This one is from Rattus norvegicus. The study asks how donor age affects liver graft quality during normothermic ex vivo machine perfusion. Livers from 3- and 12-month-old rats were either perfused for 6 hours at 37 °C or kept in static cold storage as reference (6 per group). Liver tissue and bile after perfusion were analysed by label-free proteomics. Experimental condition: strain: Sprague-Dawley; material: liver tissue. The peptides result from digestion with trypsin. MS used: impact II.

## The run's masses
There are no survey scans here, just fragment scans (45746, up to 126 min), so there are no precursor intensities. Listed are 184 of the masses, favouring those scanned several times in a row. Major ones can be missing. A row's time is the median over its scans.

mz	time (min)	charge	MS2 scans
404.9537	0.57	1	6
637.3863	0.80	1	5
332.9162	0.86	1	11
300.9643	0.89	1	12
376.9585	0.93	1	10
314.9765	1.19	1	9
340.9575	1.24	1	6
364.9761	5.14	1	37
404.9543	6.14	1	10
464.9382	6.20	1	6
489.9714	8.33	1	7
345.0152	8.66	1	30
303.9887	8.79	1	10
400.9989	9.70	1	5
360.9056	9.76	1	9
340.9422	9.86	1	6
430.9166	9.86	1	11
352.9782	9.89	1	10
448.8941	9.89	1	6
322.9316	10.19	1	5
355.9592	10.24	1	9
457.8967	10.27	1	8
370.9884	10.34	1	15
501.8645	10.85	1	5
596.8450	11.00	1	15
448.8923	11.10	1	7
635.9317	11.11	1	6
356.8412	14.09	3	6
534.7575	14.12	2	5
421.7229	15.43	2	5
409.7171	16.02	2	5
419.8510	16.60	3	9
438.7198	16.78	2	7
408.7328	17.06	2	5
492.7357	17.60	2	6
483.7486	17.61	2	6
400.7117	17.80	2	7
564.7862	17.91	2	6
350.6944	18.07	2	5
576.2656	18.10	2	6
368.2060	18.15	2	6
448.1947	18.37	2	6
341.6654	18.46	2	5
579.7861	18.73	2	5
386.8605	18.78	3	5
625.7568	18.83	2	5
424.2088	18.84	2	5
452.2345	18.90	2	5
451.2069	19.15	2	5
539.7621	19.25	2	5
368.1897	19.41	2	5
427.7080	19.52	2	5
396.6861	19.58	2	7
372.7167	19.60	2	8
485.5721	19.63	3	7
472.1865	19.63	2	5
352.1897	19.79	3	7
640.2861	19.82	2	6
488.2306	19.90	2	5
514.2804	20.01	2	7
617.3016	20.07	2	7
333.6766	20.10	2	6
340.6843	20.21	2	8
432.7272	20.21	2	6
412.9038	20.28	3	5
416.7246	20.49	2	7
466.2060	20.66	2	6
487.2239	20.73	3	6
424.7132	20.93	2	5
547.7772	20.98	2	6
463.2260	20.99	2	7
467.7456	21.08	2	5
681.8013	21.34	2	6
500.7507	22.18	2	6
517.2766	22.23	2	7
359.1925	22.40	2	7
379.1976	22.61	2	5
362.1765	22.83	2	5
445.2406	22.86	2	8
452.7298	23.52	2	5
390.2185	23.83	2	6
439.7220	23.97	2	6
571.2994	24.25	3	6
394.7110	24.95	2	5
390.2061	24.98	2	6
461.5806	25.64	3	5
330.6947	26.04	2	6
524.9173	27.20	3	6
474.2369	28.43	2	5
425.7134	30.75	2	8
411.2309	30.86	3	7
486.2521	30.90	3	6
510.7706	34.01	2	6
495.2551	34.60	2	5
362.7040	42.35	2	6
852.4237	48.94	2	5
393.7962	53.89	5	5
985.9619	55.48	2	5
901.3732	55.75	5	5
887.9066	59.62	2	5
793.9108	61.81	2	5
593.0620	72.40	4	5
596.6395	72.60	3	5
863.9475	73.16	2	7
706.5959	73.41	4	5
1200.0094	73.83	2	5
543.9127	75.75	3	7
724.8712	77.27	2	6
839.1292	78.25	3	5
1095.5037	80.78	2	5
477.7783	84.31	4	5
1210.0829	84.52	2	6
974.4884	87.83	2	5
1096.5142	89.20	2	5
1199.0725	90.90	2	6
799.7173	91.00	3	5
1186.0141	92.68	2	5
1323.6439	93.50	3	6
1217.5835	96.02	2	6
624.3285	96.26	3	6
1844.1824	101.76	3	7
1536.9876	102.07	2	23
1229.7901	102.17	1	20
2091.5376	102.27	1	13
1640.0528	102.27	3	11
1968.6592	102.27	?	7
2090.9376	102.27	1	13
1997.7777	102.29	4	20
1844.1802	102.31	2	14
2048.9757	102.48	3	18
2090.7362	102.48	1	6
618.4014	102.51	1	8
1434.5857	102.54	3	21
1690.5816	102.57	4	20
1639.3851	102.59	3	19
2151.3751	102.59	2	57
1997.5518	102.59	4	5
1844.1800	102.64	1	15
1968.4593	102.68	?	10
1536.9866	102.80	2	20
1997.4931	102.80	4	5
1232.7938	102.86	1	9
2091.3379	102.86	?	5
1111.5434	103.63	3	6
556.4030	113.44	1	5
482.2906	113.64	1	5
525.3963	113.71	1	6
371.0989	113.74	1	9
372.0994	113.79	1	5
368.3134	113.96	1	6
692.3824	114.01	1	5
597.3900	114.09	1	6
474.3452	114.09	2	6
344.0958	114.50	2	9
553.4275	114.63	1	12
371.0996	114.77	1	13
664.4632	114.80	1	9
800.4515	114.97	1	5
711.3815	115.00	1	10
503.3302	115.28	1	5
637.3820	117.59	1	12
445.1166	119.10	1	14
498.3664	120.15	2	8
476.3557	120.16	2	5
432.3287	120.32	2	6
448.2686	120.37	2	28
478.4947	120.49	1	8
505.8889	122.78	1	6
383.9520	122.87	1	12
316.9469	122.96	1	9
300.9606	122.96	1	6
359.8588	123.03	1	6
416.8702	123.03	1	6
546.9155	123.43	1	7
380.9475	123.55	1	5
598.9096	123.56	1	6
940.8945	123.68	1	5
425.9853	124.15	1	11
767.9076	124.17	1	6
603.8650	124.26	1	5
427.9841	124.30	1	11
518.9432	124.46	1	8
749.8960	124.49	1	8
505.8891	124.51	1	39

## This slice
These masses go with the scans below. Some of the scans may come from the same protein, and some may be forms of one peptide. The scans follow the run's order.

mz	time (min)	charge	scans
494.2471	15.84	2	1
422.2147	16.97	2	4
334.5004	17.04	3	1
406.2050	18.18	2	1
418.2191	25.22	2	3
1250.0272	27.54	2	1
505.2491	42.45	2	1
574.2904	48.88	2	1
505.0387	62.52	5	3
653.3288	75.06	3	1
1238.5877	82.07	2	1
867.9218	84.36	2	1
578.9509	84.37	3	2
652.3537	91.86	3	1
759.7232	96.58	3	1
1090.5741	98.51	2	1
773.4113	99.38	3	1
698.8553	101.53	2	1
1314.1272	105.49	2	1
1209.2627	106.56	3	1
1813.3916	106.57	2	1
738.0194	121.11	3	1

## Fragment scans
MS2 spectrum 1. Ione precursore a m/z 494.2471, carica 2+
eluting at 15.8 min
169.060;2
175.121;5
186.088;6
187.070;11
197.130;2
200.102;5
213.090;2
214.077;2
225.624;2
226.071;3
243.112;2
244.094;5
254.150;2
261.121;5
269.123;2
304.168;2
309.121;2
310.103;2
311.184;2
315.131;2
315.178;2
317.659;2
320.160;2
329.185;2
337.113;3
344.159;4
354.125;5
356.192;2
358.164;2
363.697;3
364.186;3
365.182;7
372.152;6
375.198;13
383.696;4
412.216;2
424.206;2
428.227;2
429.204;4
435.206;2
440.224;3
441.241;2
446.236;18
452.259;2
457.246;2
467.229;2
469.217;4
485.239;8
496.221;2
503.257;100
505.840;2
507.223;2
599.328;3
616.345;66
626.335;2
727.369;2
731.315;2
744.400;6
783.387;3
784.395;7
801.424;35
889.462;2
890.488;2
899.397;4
Explained peaks: 175.121: y1, 375.198: y3, 446.236: y4, 503.257: y5, 616.345: y6, 744.400: y7, 801.424: y8, 187.070: b2, 244.094: b3, 372.152: b4, 485.239: b5, 428.227: y4-H2O, 429.204: y4-NH3, 727.369: y7-NH3, 363.697: y7-H2O 2+, 364.186: y7-NH3 2+, 784.395: y8-NH3, 169.060: b2-H2O, 467.229: b5-H2O, 344.159: a4, 186.088: internal-GQ, 200.102: internal-GAA, 315.131: internal-EGQ, 356.192: internal-GQLG
First choice: GEGQLGAAER (secure)

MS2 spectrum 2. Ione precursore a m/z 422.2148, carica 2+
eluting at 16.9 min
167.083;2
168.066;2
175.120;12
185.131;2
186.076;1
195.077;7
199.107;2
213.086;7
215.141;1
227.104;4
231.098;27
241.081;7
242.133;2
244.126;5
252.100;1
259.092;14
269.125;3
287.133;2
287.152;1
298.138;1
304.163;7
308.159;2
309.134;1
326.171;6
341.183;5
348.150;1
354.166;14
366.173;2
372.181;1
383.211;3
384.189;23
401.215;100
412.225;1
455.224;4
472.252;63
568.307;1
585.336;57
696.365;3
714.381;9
Explained peaks: 175.120: y1, 401.215: y3, 472.252: y4, 585.336: y5, 714.381: y6, 259.092: b2, 372.181: b3, 383.211: y3-H2O, 384.189: y3-NH3, 455.224: y4-NH3, 568.307: y5-NH3, 696.365: y6-H2O, 241.081: b2-H2O, 354.166: b3-H2O, 231.098: a2, 185.131: internal-LA, 199.107: internal-EP-CO, 227.104: internal-EP, 298.138: internal-AEP
First choice: EELAEPR (favoured); EELAPER (outside chance)
The order of two neighbouring residues is in doubt.

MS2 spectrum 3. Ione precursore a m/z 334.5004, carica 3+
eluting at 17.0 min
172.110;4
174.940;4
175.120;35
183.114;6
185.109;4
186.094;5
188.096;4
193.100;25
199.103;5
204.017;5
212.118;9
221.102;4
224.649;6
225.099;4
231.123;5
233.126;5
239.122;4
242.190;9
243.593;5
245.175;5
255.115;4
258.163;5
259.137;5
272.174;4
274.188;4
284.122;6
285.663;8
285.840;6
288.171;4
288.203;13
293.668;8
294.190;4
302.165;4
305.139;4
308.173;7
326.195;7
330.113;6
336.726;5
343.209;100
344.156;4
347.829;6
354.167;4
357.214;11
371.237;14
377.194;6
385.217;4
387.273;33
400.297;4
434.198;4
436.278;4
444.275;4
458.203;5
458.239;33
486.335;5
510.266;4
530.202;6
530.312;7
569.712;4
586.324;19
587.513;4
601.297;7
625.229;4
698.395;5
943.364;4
Explained peaks: no assignments
First choice: unassigned

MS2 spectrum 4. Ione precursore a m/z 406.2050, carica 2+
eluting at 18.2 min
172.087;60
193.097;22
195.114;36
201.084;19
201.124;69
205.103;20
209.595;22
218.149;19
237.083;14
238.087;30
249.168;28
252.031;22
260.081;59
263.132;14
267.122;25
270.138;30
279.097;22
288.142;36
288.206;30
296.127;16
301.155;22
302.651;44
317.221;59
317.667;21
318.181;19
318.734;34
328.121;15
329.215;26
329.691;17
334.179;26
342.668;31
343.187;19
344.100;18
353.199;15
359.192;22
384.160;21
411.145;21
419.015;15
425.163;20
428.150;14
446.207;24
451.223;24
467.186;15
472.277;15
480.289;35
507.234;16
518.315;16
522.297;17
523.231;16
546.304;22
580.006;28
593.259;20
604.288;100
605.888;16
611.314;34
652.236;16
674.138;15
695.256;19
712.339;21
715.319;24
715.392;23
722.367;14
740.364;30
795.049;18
Explained peaks: 218.149: y2, 317.221: y3, 480.289: y4, 611.314: y5, 740.364: y6, 201.084: b2, 201.124: y2-NH3, 722.367: y6-H2O
First choice: AEMYVAK (secure)

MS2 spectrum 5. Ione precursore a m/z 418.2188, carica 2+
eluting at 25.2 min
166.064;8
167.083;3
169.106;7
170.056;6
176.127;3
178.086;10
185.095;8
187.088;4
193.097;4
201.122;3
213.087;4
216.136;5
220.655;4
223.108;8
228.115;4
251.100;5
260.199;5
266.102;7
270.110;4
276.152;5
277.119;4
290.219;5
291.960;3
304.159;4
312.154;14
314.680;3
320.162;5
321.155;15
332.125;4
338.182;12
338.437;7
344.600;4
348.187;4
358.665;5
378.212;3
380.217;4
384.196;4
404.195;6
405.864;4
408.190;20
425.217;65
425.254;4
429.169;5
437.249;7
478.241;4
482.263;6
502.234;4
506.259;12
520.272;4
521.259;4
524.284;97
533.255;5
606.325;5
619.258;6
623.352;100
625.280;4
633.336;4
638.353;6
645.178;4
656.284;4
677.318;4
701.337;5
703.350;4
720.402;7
Explained peaks: 338.182: y2, 425.217: y3, 524.284: y4, 623.352: y5, 720.402: y6, 213.087: b2, 312.154: b3, 321.155: y2-NH3, 408.190: y3-NH3, 606.325: y5-NH3, 185.095: a2
First choice: DPVVSYR (secure)

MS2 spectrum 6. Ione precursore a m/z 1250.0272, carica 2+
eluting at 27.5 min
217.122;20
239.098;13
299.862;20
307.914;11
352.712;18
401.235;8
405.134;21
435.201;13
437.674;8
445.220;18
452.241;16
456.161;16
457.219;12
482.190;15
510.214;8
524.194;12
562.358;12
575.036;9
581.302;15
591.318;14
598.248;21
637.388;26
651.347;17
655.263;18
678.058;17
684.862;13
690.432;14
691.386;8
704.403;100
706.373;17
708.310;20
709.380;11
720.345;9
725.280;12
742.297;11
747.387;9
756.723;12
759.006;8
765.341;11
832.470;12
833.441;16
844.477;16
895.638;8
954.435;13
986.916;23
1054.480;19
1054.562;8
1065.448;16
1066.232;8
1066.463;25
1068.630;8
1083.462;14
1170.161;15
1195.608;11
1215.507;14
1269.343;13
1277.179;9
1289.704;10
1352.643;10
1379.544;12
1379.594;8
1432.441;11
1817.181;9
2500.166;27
Explained peaks: 1065.448: y11, 1379.594: y14, 986.916: y21 2+, 456.161: b4, 598.248: b6, 655.263: b7, 742.297: b8, 725.280: b8-NH3
First choice: [Gln->pyro-Glu]-QQESAAGSSGAYADKGEAGDSTDSAR (uncertain)

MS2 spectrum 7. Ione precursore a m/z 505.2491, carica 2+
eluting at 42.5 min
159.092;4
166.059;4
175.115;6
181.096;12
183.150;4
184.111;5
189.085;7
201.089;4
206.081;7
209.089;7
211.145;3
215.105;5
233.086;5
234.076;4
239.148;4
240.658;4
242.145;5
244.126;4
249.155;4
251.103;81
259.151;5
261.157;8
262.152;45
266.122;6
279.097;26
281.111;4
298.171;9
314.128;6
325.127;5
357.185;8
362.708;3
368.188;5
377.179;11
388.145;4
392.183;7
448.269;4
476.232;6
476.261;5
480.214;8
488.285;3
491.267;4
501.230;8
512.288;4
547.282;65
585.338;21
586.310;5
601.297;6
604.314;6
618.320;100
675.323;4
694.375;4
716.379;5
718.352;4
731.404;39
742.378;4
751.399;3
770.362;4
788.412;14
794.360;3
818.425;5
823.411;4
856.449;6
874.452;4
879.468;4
Explained peaks: 262.152: y2, 377.179: y3, 547.282: y5, 618.320: y6, 731.404: y7, 279.097: b2, 392.183: b3, 601.297: y6-NH3, 251.103: a2
First choice: DYIAGLDSR (secure)

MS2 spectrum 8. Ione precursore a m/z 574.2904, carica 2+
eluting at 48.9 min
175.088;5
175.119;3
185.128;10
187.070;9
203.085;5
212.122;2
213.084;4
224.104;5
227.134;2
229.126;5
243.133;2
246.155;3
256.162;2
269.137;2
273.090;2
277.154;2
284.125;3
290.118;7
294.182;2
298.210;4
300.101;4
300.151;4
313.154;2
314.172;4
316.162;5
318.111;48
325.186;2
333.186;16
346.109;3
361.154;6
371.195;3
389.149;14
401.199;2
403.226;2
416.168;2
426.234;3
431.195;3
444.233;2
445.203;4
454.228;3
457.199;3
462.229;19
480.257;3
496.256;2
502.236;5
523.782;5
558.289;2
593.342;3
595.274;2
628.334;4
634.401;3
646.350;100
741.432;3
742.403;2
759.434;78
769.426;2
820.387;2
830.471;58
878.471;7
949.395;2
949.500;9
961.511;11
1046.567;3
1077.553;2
Explained peaks: 175.119: y1, 246.155: y2, 333.186: y3, 462.229: y4, 646.350: y6, 759.434: y7, 830.471: y8, 961.511: y9, 187.070: b2, 318.111: b3, 389.149: b4, 502.236: b5, 229.126: y2-NH3, 316.162: y3-NH3, 445.203: y4-NH3, 558.289: y5-NH3, 628.334: y6-H2O, 742.403: y7-NH3, 300.101: b3-H2O, 290.118: a3, 361.154: a4, 175.088: internal-MA-CO, 185.128: internal-AL, 203.085: internal-MA, 243.133: internal-LE, 298.210: internal-LAL, 314.172: internal-ALE, 401.199: internal-ALES, 431.195: internal-DMAL
First choice: ADMALALESAR (secure)

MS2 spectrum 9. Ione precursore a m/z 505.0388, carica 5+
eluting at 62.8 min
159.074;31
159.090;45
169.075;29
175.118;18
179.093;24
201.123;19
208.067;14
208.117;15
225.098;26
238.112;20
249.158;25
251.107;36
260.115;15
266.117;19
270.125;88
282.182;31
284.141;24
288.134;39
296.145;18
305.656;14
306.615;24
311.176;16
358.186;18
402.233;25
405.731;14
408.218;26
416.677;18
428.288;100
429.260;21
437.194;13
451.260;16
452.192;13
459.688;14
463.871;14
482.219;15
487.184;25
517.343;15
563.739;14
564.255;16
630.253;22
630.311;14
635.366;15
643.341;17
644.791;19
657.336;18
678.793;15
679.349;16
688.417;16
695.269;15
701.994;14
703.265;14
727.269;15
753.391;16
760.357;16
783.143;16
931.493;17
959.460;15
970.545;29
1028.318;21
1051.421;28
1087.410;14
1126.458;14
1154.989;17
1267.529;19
Explained peaks: no assignments
First choice: unidentified

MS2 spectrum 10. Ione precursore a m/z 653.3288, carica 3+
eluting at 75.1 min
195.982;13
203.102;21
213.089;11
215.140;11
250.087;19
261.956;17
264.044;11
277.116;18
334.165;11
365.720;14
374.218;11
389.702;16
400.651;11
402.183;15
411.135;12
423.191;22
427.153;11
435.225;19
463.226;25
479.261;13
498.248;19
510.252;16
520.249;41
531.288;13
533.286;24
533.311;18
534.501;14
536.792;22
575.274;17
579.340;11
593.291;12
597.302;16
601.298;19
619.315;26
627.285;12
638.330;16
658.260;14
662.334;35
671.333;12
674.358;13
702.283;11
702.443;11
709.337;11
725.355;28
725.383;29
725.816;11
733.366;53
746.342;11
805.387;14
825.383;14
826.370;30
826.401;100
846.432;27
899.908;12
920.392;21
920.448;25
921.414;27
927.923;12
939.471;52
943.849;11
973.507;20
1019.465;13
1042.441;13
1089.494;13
Explained peaks: 638.330: y5, 725.355: y6, 826.401: y7, 939.471: y8, 423.191: b4, 520.249: b5, 619.315: b6, 805.387: b7, 510.252: b9 2+, 601.298: b6-H2O, 709.337: b13-NH3 2+, 463.226: internal-HEVP, 597.302: internal-PVWDV
First choice: GHEVPVWDVLTSNYVSR (secure)

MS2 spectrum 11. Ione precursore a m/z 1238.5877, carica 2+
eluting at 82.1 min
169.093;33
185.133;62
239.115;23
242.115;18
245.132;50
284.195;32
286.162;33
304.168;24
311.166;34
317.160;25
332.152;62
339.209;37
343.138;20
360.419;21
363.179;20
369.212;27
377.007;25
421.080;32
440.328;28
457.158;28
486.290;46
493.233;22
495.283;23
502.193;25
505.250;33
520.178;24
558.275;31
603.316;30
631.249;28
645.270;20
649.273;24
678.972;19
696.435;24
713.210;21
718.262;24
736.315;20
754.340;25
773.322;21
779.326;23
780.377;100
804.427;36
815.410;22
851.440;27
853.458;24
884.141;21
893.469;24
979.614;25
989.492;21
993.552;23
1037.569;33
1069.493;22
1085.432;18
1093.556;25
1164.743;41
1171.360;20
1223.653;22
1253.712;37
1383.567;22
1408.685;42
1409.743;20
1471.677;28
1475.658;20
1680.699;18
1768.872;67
Explained peaks: 505.250: y4, 780.377: y6, 893.469: y7, 1768.872: y15, 1069.493: b10, 311.166: b4-H2O
First choice: AVTGYTDPYTGEQISLFQAMQR (uncertain)

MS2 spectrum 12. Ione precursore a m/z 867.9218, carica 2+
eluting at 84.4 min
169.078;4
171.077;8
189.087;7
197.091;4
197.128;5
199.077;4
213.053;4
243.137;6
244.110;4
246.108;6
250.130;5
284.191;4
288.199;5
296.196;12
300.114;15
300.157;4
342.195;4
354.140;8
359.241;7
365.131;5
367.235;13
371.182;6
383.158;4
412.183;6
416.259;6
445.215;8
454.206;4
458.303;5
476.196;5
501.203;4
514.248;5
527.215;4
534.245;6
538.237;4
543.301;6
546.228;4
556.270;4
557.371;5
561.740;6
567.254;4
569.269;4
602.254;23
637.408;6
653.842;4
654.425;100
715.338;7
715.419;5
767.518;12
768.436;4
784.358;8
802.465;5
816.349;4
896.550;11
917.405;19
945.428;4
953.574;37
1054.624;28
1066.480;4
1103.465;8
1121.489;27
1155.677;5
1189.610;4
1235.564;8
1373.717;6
Explained peaks: 288.199: y2, 416.259: y3, 715.419: y5, 802.465: y6, 1189.610: y9, 189.087: b2, 171.077: b2-H2O, 300.114: b3-H2O
First choice: STELDSNWSWLQLR (probable)

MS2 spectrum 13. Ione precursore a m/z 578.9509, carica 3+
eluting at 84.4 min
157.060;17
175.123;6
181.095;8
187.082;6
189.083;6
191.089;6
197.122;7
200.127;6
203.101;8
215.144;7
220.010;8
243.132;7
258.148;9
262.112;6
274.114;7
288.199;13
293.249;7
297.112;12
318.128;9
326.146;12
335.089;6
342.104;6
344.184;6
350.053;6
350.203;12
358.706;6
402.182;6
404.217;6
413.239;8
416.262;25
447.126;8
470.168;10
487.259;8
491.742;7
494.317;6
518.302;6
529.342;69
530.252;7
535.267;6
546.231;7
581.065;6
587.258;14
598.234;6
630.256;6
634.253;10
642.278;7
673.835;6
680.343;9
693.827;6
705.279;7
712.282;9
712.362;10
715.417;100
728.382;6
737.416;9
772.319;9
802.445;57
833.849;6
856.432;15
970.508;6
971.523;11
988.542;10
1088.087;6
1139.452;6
Same neutral mass as scan 12, in a different charge state and at about the same time. Shared peaks include scan 12's b2, y2, y3 and y5.
Explained peaks: 288.199: y2, 416.262: y3, 529.342: y4, 715.417: y5, 802.445: y6, 988.542: y7, 189.083: b2, 318.128: b3, 546.231: b5, 970.508: y7-H2O, 971.523: y7-NH3, 243.132: internal-EL, 274.114: internal-WS
First choice: STELDSNWSWLQLR (secure)

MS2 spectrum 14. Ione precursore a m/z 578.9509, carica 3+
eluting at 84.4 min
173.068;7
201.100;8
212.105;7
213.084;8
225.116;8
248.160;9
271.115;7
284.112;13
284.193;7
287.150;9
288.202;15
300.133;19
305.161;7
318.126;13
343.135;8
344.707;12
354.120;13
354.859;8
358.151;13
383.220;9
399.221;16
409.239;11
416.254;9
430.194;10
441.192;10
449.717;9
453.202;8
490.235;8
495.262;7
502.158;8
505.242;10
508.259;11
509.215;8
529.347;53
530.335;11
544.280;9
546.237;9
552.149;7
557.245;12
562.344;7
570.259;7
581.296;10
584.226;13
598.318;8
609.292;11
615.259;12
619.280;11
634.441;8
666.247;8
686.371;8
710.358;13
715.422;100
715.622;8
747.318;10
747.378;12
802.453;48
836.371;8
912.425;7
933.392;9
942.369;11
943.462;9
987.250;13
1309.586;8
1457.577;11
The same precursor as scan 13 and at about the same time. Recurring here: that scan's b3, b5, y2, y3, y4, y5 and y6.
Explained peaks: 288.202: y2, 416.254: y3, 529.347: y4, 715.422: y5, 802.453: y6, 318.126: b3, 546.237: b5, 747.318: b7, 933.392: b8, 615.259: b6-H2O, 430.194: internal-LDSN
First choice: STELDSNWSWLQLR (secure)

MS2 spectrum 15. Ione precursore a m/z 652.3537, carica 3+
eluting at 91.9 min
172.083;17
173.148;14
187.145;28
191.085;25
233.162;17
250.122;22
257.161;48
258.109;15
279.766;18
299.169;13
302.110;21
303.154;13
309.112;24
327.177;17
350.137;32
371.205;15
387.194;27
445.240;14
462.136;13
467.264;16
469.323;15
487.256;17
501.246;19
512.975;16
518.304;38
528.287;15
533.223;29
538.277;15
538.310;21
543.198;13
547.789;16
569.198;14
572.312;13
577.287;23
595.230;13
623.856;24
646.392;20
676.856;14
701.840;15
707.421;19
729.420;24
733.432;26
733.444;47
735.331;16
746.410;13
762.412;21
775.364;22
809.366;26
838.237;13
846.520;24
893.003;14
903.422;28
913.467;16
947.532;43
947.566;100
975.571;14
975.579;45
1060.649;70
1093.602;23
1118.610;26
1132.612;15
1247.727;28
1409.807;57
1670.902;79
Explained peaks: 518.304: y4, 646.392: y5, 733.432: y6, 846.520: y7, 947.566: y8, 1060.649: y9, 1409.807: y11, 762.412: y12 2+, 1670.902: y13, 257.161: a3
First choice: GNIFNYWITISKPVFR (secure)

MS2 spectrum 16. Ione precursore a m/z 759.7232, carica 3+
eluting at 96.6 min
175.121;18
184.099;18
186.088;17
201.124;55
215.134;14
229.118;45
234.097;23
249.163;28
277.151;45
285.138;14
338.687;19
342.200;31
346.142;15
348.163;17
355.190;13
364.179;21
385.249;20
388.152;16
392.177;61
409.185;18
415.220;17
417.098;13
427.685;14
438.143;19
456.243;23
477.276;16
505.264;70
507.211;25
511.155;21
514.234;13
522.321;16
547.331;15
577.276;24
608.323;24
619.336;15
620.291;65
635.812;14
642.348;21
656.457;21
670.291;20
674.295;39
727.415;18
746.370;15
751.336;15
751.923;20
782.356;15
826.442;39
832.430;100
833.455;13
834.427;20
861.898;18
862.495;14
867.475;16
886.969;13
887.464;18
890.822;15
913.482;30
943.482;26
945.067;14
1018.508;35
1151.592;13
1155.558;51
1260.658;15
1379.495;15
Explained peaks: 832.430: y8, 1018.508: y9, 1155.558: y10, 886.969: y15 2+, 229.118: b2, 392.177: b3, 505.264: b4, 620.291: b5, 201.124: a2, 342.200: internal-LDL, 507.211: internal-DYLD, 887.464: y15 2+ iso1
First choice: LDYLDLYLIHWPQGFQAGK (probable)

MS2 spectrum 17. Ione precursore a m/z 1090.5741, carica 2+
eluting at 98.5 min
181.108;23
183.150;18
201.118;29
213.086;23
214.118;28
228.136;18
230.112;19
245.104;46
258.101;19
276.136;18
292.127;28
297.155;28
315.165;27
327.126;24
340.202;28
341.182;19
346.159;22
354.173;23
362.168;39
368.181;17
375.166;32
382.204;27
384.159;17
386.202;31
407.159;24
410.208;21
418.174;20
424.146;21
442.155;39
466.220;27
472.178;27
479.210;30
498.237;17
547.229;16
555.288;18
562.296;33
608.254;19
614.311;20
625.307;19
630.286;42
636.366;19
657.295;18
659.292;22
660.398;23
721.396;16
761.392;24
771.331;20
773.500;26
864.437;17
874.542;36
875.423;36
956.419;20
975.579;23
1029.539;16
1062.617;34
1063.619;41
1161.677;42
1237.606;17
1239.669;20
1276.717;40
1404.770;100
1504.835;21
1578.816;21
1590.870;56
Explained peaks: 660.398: y6, 773.500: y7, 874.542: y8, 975.579: y9, 1062.617: y10, 1161.677: y11, 1276.717: y12, 1404.770: y13, 1590.870: y15, 292.127: b2, 228.136: internal-GGL, 297.155: internal-SVQ-H2O, 315.165: internal-SVQ, 1063.619: y10 iso1
First choice: YQAGGLSVQDVSTTLTSLLAR (secure)

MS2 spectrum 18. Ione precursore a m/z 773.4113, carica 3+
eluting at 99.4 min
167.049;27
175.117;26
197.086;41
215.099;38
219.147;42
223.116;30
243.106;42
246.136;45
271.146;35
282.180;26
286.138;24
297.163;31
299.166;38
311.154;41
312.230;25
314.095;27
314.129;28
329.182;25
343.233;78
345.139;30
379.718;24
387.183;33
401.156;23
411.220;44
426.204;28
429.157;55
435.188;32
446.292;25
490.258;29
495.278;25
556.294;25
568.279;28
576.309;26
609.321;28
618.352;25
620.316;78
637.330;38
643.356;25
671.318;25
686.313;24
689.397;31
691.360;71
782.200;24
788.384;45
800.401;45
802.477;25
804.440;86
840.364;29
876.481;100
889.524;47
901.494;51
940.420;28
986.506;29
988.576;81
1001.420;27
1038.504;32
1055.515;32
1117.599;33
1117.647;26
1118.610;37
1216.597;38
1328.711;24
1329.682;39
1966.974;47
Explained peaks: 343.233: y3, 876.481: y8, 495.278: y9 2+, 901.494: b8, 1216.597: b10, 1329.682: b11
First choice: YQGRPVSLWELLFSEAVPVK (uncertain)

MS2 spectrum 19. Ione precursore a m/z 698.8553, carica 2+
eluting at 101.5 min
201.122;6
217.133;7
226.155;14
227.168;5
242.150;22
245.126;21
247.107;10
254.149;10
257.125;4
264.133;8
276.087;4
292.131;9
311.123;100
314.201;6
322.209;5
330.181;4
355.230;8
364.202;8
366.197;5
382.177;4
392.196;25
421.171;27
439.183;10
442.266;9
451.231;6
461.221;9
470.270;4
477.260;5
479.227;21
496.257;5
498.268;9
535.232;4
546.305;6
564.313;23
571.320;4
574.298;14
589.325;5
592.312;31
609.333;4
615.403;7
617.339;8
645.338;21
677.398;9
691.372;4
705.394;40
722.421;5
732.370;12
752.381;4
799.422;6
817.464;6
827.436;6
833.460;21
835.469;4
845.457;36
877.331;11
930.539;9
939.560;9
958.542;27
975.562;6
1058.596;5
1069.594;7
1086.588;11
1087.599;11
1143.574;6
Explained peaks: 311.123: y2, 439.183: y3, 752.381: y6, 1143.574: y9, 254.149: b3, 498.268: b5, 645.338: b6, 732.370: b7, 845.457: b8, 958.542: b9, 1086.588: b10, 421.171: y3-H2O, 535.232: y4-NH3, 827.436: b8-H2O, 226.155: a3, 617.339: a6, 817.464: a8, 930.539: a9, 1058.596: a10, 355.230: internal-LLQ, 382.177: internal-FFS, 392.196: internal-PFF, 442.266: internal-SLLQ, 479.227: internal-PFFS, 592.312: internal-PFFSL, 705.394: internal-PFFSLL, 1087.599: b10 iso1
First choice: GPVPFFSLLQYE (secure)

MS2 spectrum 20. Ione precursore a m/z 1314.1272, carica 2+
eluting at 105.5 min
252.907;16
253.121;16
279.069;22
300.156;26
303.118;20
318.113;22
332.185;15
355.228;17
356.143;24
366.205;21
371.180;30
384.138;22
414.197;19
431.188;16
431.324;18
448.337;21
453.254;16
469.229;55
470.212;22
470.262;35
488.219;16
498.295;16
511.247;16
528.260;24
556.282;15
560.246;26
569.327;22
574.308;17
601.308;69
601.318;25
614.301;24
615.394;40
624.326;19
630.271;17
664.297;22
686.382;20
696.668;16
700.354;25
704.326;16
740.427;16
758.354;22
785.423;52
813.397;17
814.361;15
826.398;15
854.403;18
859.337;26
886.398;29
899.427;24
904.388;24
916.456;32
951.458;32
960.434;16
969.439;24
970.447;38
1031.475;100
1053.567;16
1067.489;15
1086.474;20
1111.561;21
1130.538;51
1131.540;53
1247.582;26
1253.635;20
Explained peaks: 253.121: y2, 366.205: y3, 318.113: b3, 431.188: b4, 488.219: b5, 601.308: b6, 785.423: b8, 916.456: b9, 1031.475: b10, 1130.538: b11, 470.212: b5-H2O, 300.156: internal-GEL, 356.143: internal-PEE, 469.229: internal-PEEL, 1131.540: b11 iso1
First choice: MGELGLLAMDVPEELSGAGLDYLAY (probable)

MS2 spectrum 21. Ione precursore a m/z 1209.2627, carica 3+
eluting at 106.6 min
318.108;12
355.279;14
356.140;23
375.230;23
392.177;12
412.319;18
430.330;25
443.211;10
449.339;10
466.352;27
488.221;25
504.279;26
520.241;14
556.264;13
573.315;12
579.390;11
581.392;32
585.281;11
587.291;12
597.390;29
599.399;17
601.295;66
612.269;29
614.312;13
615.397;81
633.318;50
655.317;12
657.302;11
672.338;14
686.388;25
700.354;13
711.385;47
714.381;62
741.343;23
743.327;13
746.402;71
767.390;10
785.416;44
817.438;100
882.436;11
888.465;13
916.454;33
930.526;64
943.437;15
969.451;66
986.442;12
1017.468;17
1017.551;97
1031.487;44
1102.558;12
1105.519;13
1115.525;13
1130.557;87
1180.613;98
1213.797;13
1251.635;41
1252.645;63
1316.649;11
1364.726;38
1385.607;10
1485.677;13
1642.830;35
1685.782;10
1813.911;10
Against scan 20, the neutral mass is about 998.53 Da heavier. Recurring here: scan 20's b3, b5, b6, b8, b9, b10 and b11. Shifted by that mass: that scan's y2 to 1251.635 (y11 here), y3 to 1364.726 (y12 here).
Explained peaks: 375.230: y3, 504.279: y4, 633.318: y5, 746.402: y6, 817.438: y7, 930.526: y8, 1017.551: y9, 1180.613: y10, 1251.635: y11, 1364.726: y12, 1642.830: y14, 318.108: b3, 488.221: b5, 601.295: b6, 714.381: b7, 785.416: b8, 916.454: b9, 1031.487: b10, 1130.557: b11, 1485.677: b14, 1685.782: b16, 686.388: a7, 888.465: a9, 1102.558: a11, 356.140: internal-PEE, 392.177: internal-LDY, 443.211: internal-ALEE, 1252.645: y11 iso1
First choice: MGELGLLAMDVPEELSGAGLDYLAYSIALEEISR (secure)

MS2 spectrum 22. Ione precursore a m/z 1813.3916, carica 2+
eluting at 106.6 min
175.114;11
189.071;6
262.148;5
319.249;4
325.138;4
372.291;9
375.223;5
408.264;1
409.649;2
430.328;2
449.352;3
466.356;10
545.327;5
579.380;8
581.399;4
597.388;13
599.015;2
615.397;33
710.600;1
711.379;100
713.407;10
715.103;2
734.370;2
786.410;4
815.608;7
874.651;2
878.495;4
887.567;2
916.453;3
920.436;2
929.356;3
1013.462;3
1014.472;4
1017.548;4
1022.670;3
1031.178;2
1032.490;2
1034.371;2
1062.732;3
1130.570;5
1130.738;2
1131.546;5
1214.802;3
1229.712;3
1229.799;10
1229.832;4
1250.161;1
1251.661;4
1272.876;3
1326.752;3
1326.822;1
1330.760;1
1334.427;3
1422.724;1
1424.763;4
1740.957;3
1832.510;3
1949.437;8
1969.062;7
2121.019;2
Same neutral mass as scan 21, in a different charge state and at about the same time. Recurring here: scan 21's b9, b11, y9 and y11.
Explained peaks: 262.148: y2, 1017.548: y9, 1251.661: y11, 189.071: b2, 916.453: b9, 1130.570: b11, 1013.462: b10-H2O, 1014.472: b10-H2O iso1
First choice: MGELGLLAMDVPEELSGAGLDYLAYSIALEEISR (uncertain)

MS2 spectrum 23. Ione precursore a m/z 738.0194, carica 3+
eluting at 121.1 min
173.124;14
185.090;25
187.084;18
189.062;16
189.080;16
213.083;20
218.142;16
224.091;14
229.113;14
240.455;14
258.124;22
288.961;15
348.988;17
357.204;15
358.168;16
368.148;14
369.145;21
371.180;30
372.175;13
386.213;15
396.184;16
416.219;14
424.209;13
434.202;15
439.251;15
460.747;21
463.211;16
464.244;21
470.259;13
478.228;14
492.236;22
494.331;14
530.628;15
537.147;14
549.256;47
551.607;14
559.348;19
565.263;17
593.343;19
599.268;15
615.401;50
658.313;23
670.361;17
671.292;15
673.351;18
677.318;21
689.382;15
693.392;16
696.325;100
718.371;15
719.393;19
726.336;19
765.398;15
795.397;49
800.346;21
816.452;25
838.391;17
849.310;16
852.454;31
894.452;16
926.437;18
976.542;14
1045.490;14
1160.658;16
Explained peaks: 478.228: y4, 549.256: y5, 696.325: y6, 795.397: y7, 894.452: y8, 258.124: b2
First choice: AWITNSWEASATVVFASTDR (probable)

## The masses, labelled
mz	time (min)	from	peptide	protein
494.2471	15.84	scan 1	GEGQLGAAER	Eef2
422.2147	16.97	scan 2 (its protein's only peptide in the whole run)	EELAEPR (uncertain)	Ripply2, if the peptide is right (rests on one peptide)
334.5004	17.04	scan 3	unknown	-
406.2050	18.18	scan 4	AEMYVAK	Eef2
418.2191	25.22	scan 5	DPVVSYR	Eef2
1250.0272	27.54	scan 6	[Gln->pyro-Glu]-QQESAAGSSGAYADKGEAGDSTDSAR (uncertain)	Eppk1, if the peptide is right
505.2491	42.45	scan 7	DYIAGLDSR	Aprt
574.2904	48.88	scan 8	ADMALALESAR	Acads
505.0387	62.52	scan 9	unknown	-
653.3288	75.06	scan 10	GHEVPVWDVLTSNYVSR	Eppk1
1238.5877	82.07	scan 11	AVTGYTDPYTGEQISLFQAMQR (uncertain)	Eppk1, if the peptide is right
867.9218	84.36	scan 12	STELDSNWSWLQLR	Arfgap2
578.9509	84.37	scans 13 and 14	STELDSNWSWLQLR	Arfgap2
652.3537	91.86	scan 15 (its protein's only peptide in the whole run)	GNIFNYWITISKPVFR	Tmem126a (rests on one peptide)
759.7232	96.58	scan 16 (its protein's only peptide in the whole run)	LDYLDLYLIHWPQGFQAGK	Akr1b10 (rests on one peptide)
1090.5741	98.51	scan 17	YQAGGLSVQDVSTTLTSLLAR	Eppk1
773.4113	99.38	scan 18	YQGRPVSLWELLFSEAVPVK (only a guess)	Eppk1, if the peptide is right
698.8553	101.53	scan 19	GPVPFFSLLQYE	Aprt
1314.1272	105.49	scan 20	MGELGLLAMDVPEELSGAGLDYLAY	Acads
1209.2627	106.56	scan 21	MGELGLLAMDVPEELSGAGLDYLAYSIALEEISR	Acads
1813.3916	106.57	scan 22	MGELGLLAMDVPEELSGAGLDYLAYSIALEEISR (uncertain)	Acads, if the peptide is right
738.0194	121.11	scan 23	AWITNSWEASATVVFASTDR	Acads

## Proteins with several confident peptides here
- Scans 1, 4 and 5: 3 peptides of Elongation factor 2 (Eef2, P05197). These scans cover residues 229-235, 240-249 and 574-580 of its 858 residues.
- Scans 7 and 19: 2 peptides of Adenine phosphoribosyltransferase (Aprt, P36972). These scans cover residues 59-67 and 169-180 of its 180 residues.
- Scans 8, 20, 21 and 23: 4 peptides of Short-chain specific acyl-CoA dehydrogenase, mitochondrial (Acads, P15651). These scans cover residues 74-107, 184-203 and 315-325 of its 412 residues. Scan 22 may belong here too.
- Scans 10 and 17: 2 peptides of Epiplakin 1 (Eppk1, A0A8I6AHY5). These scans cover residues 2483-2503 and 2531-2547 of its 4488 residues. Scans 6, 11 and 18 may belong here too.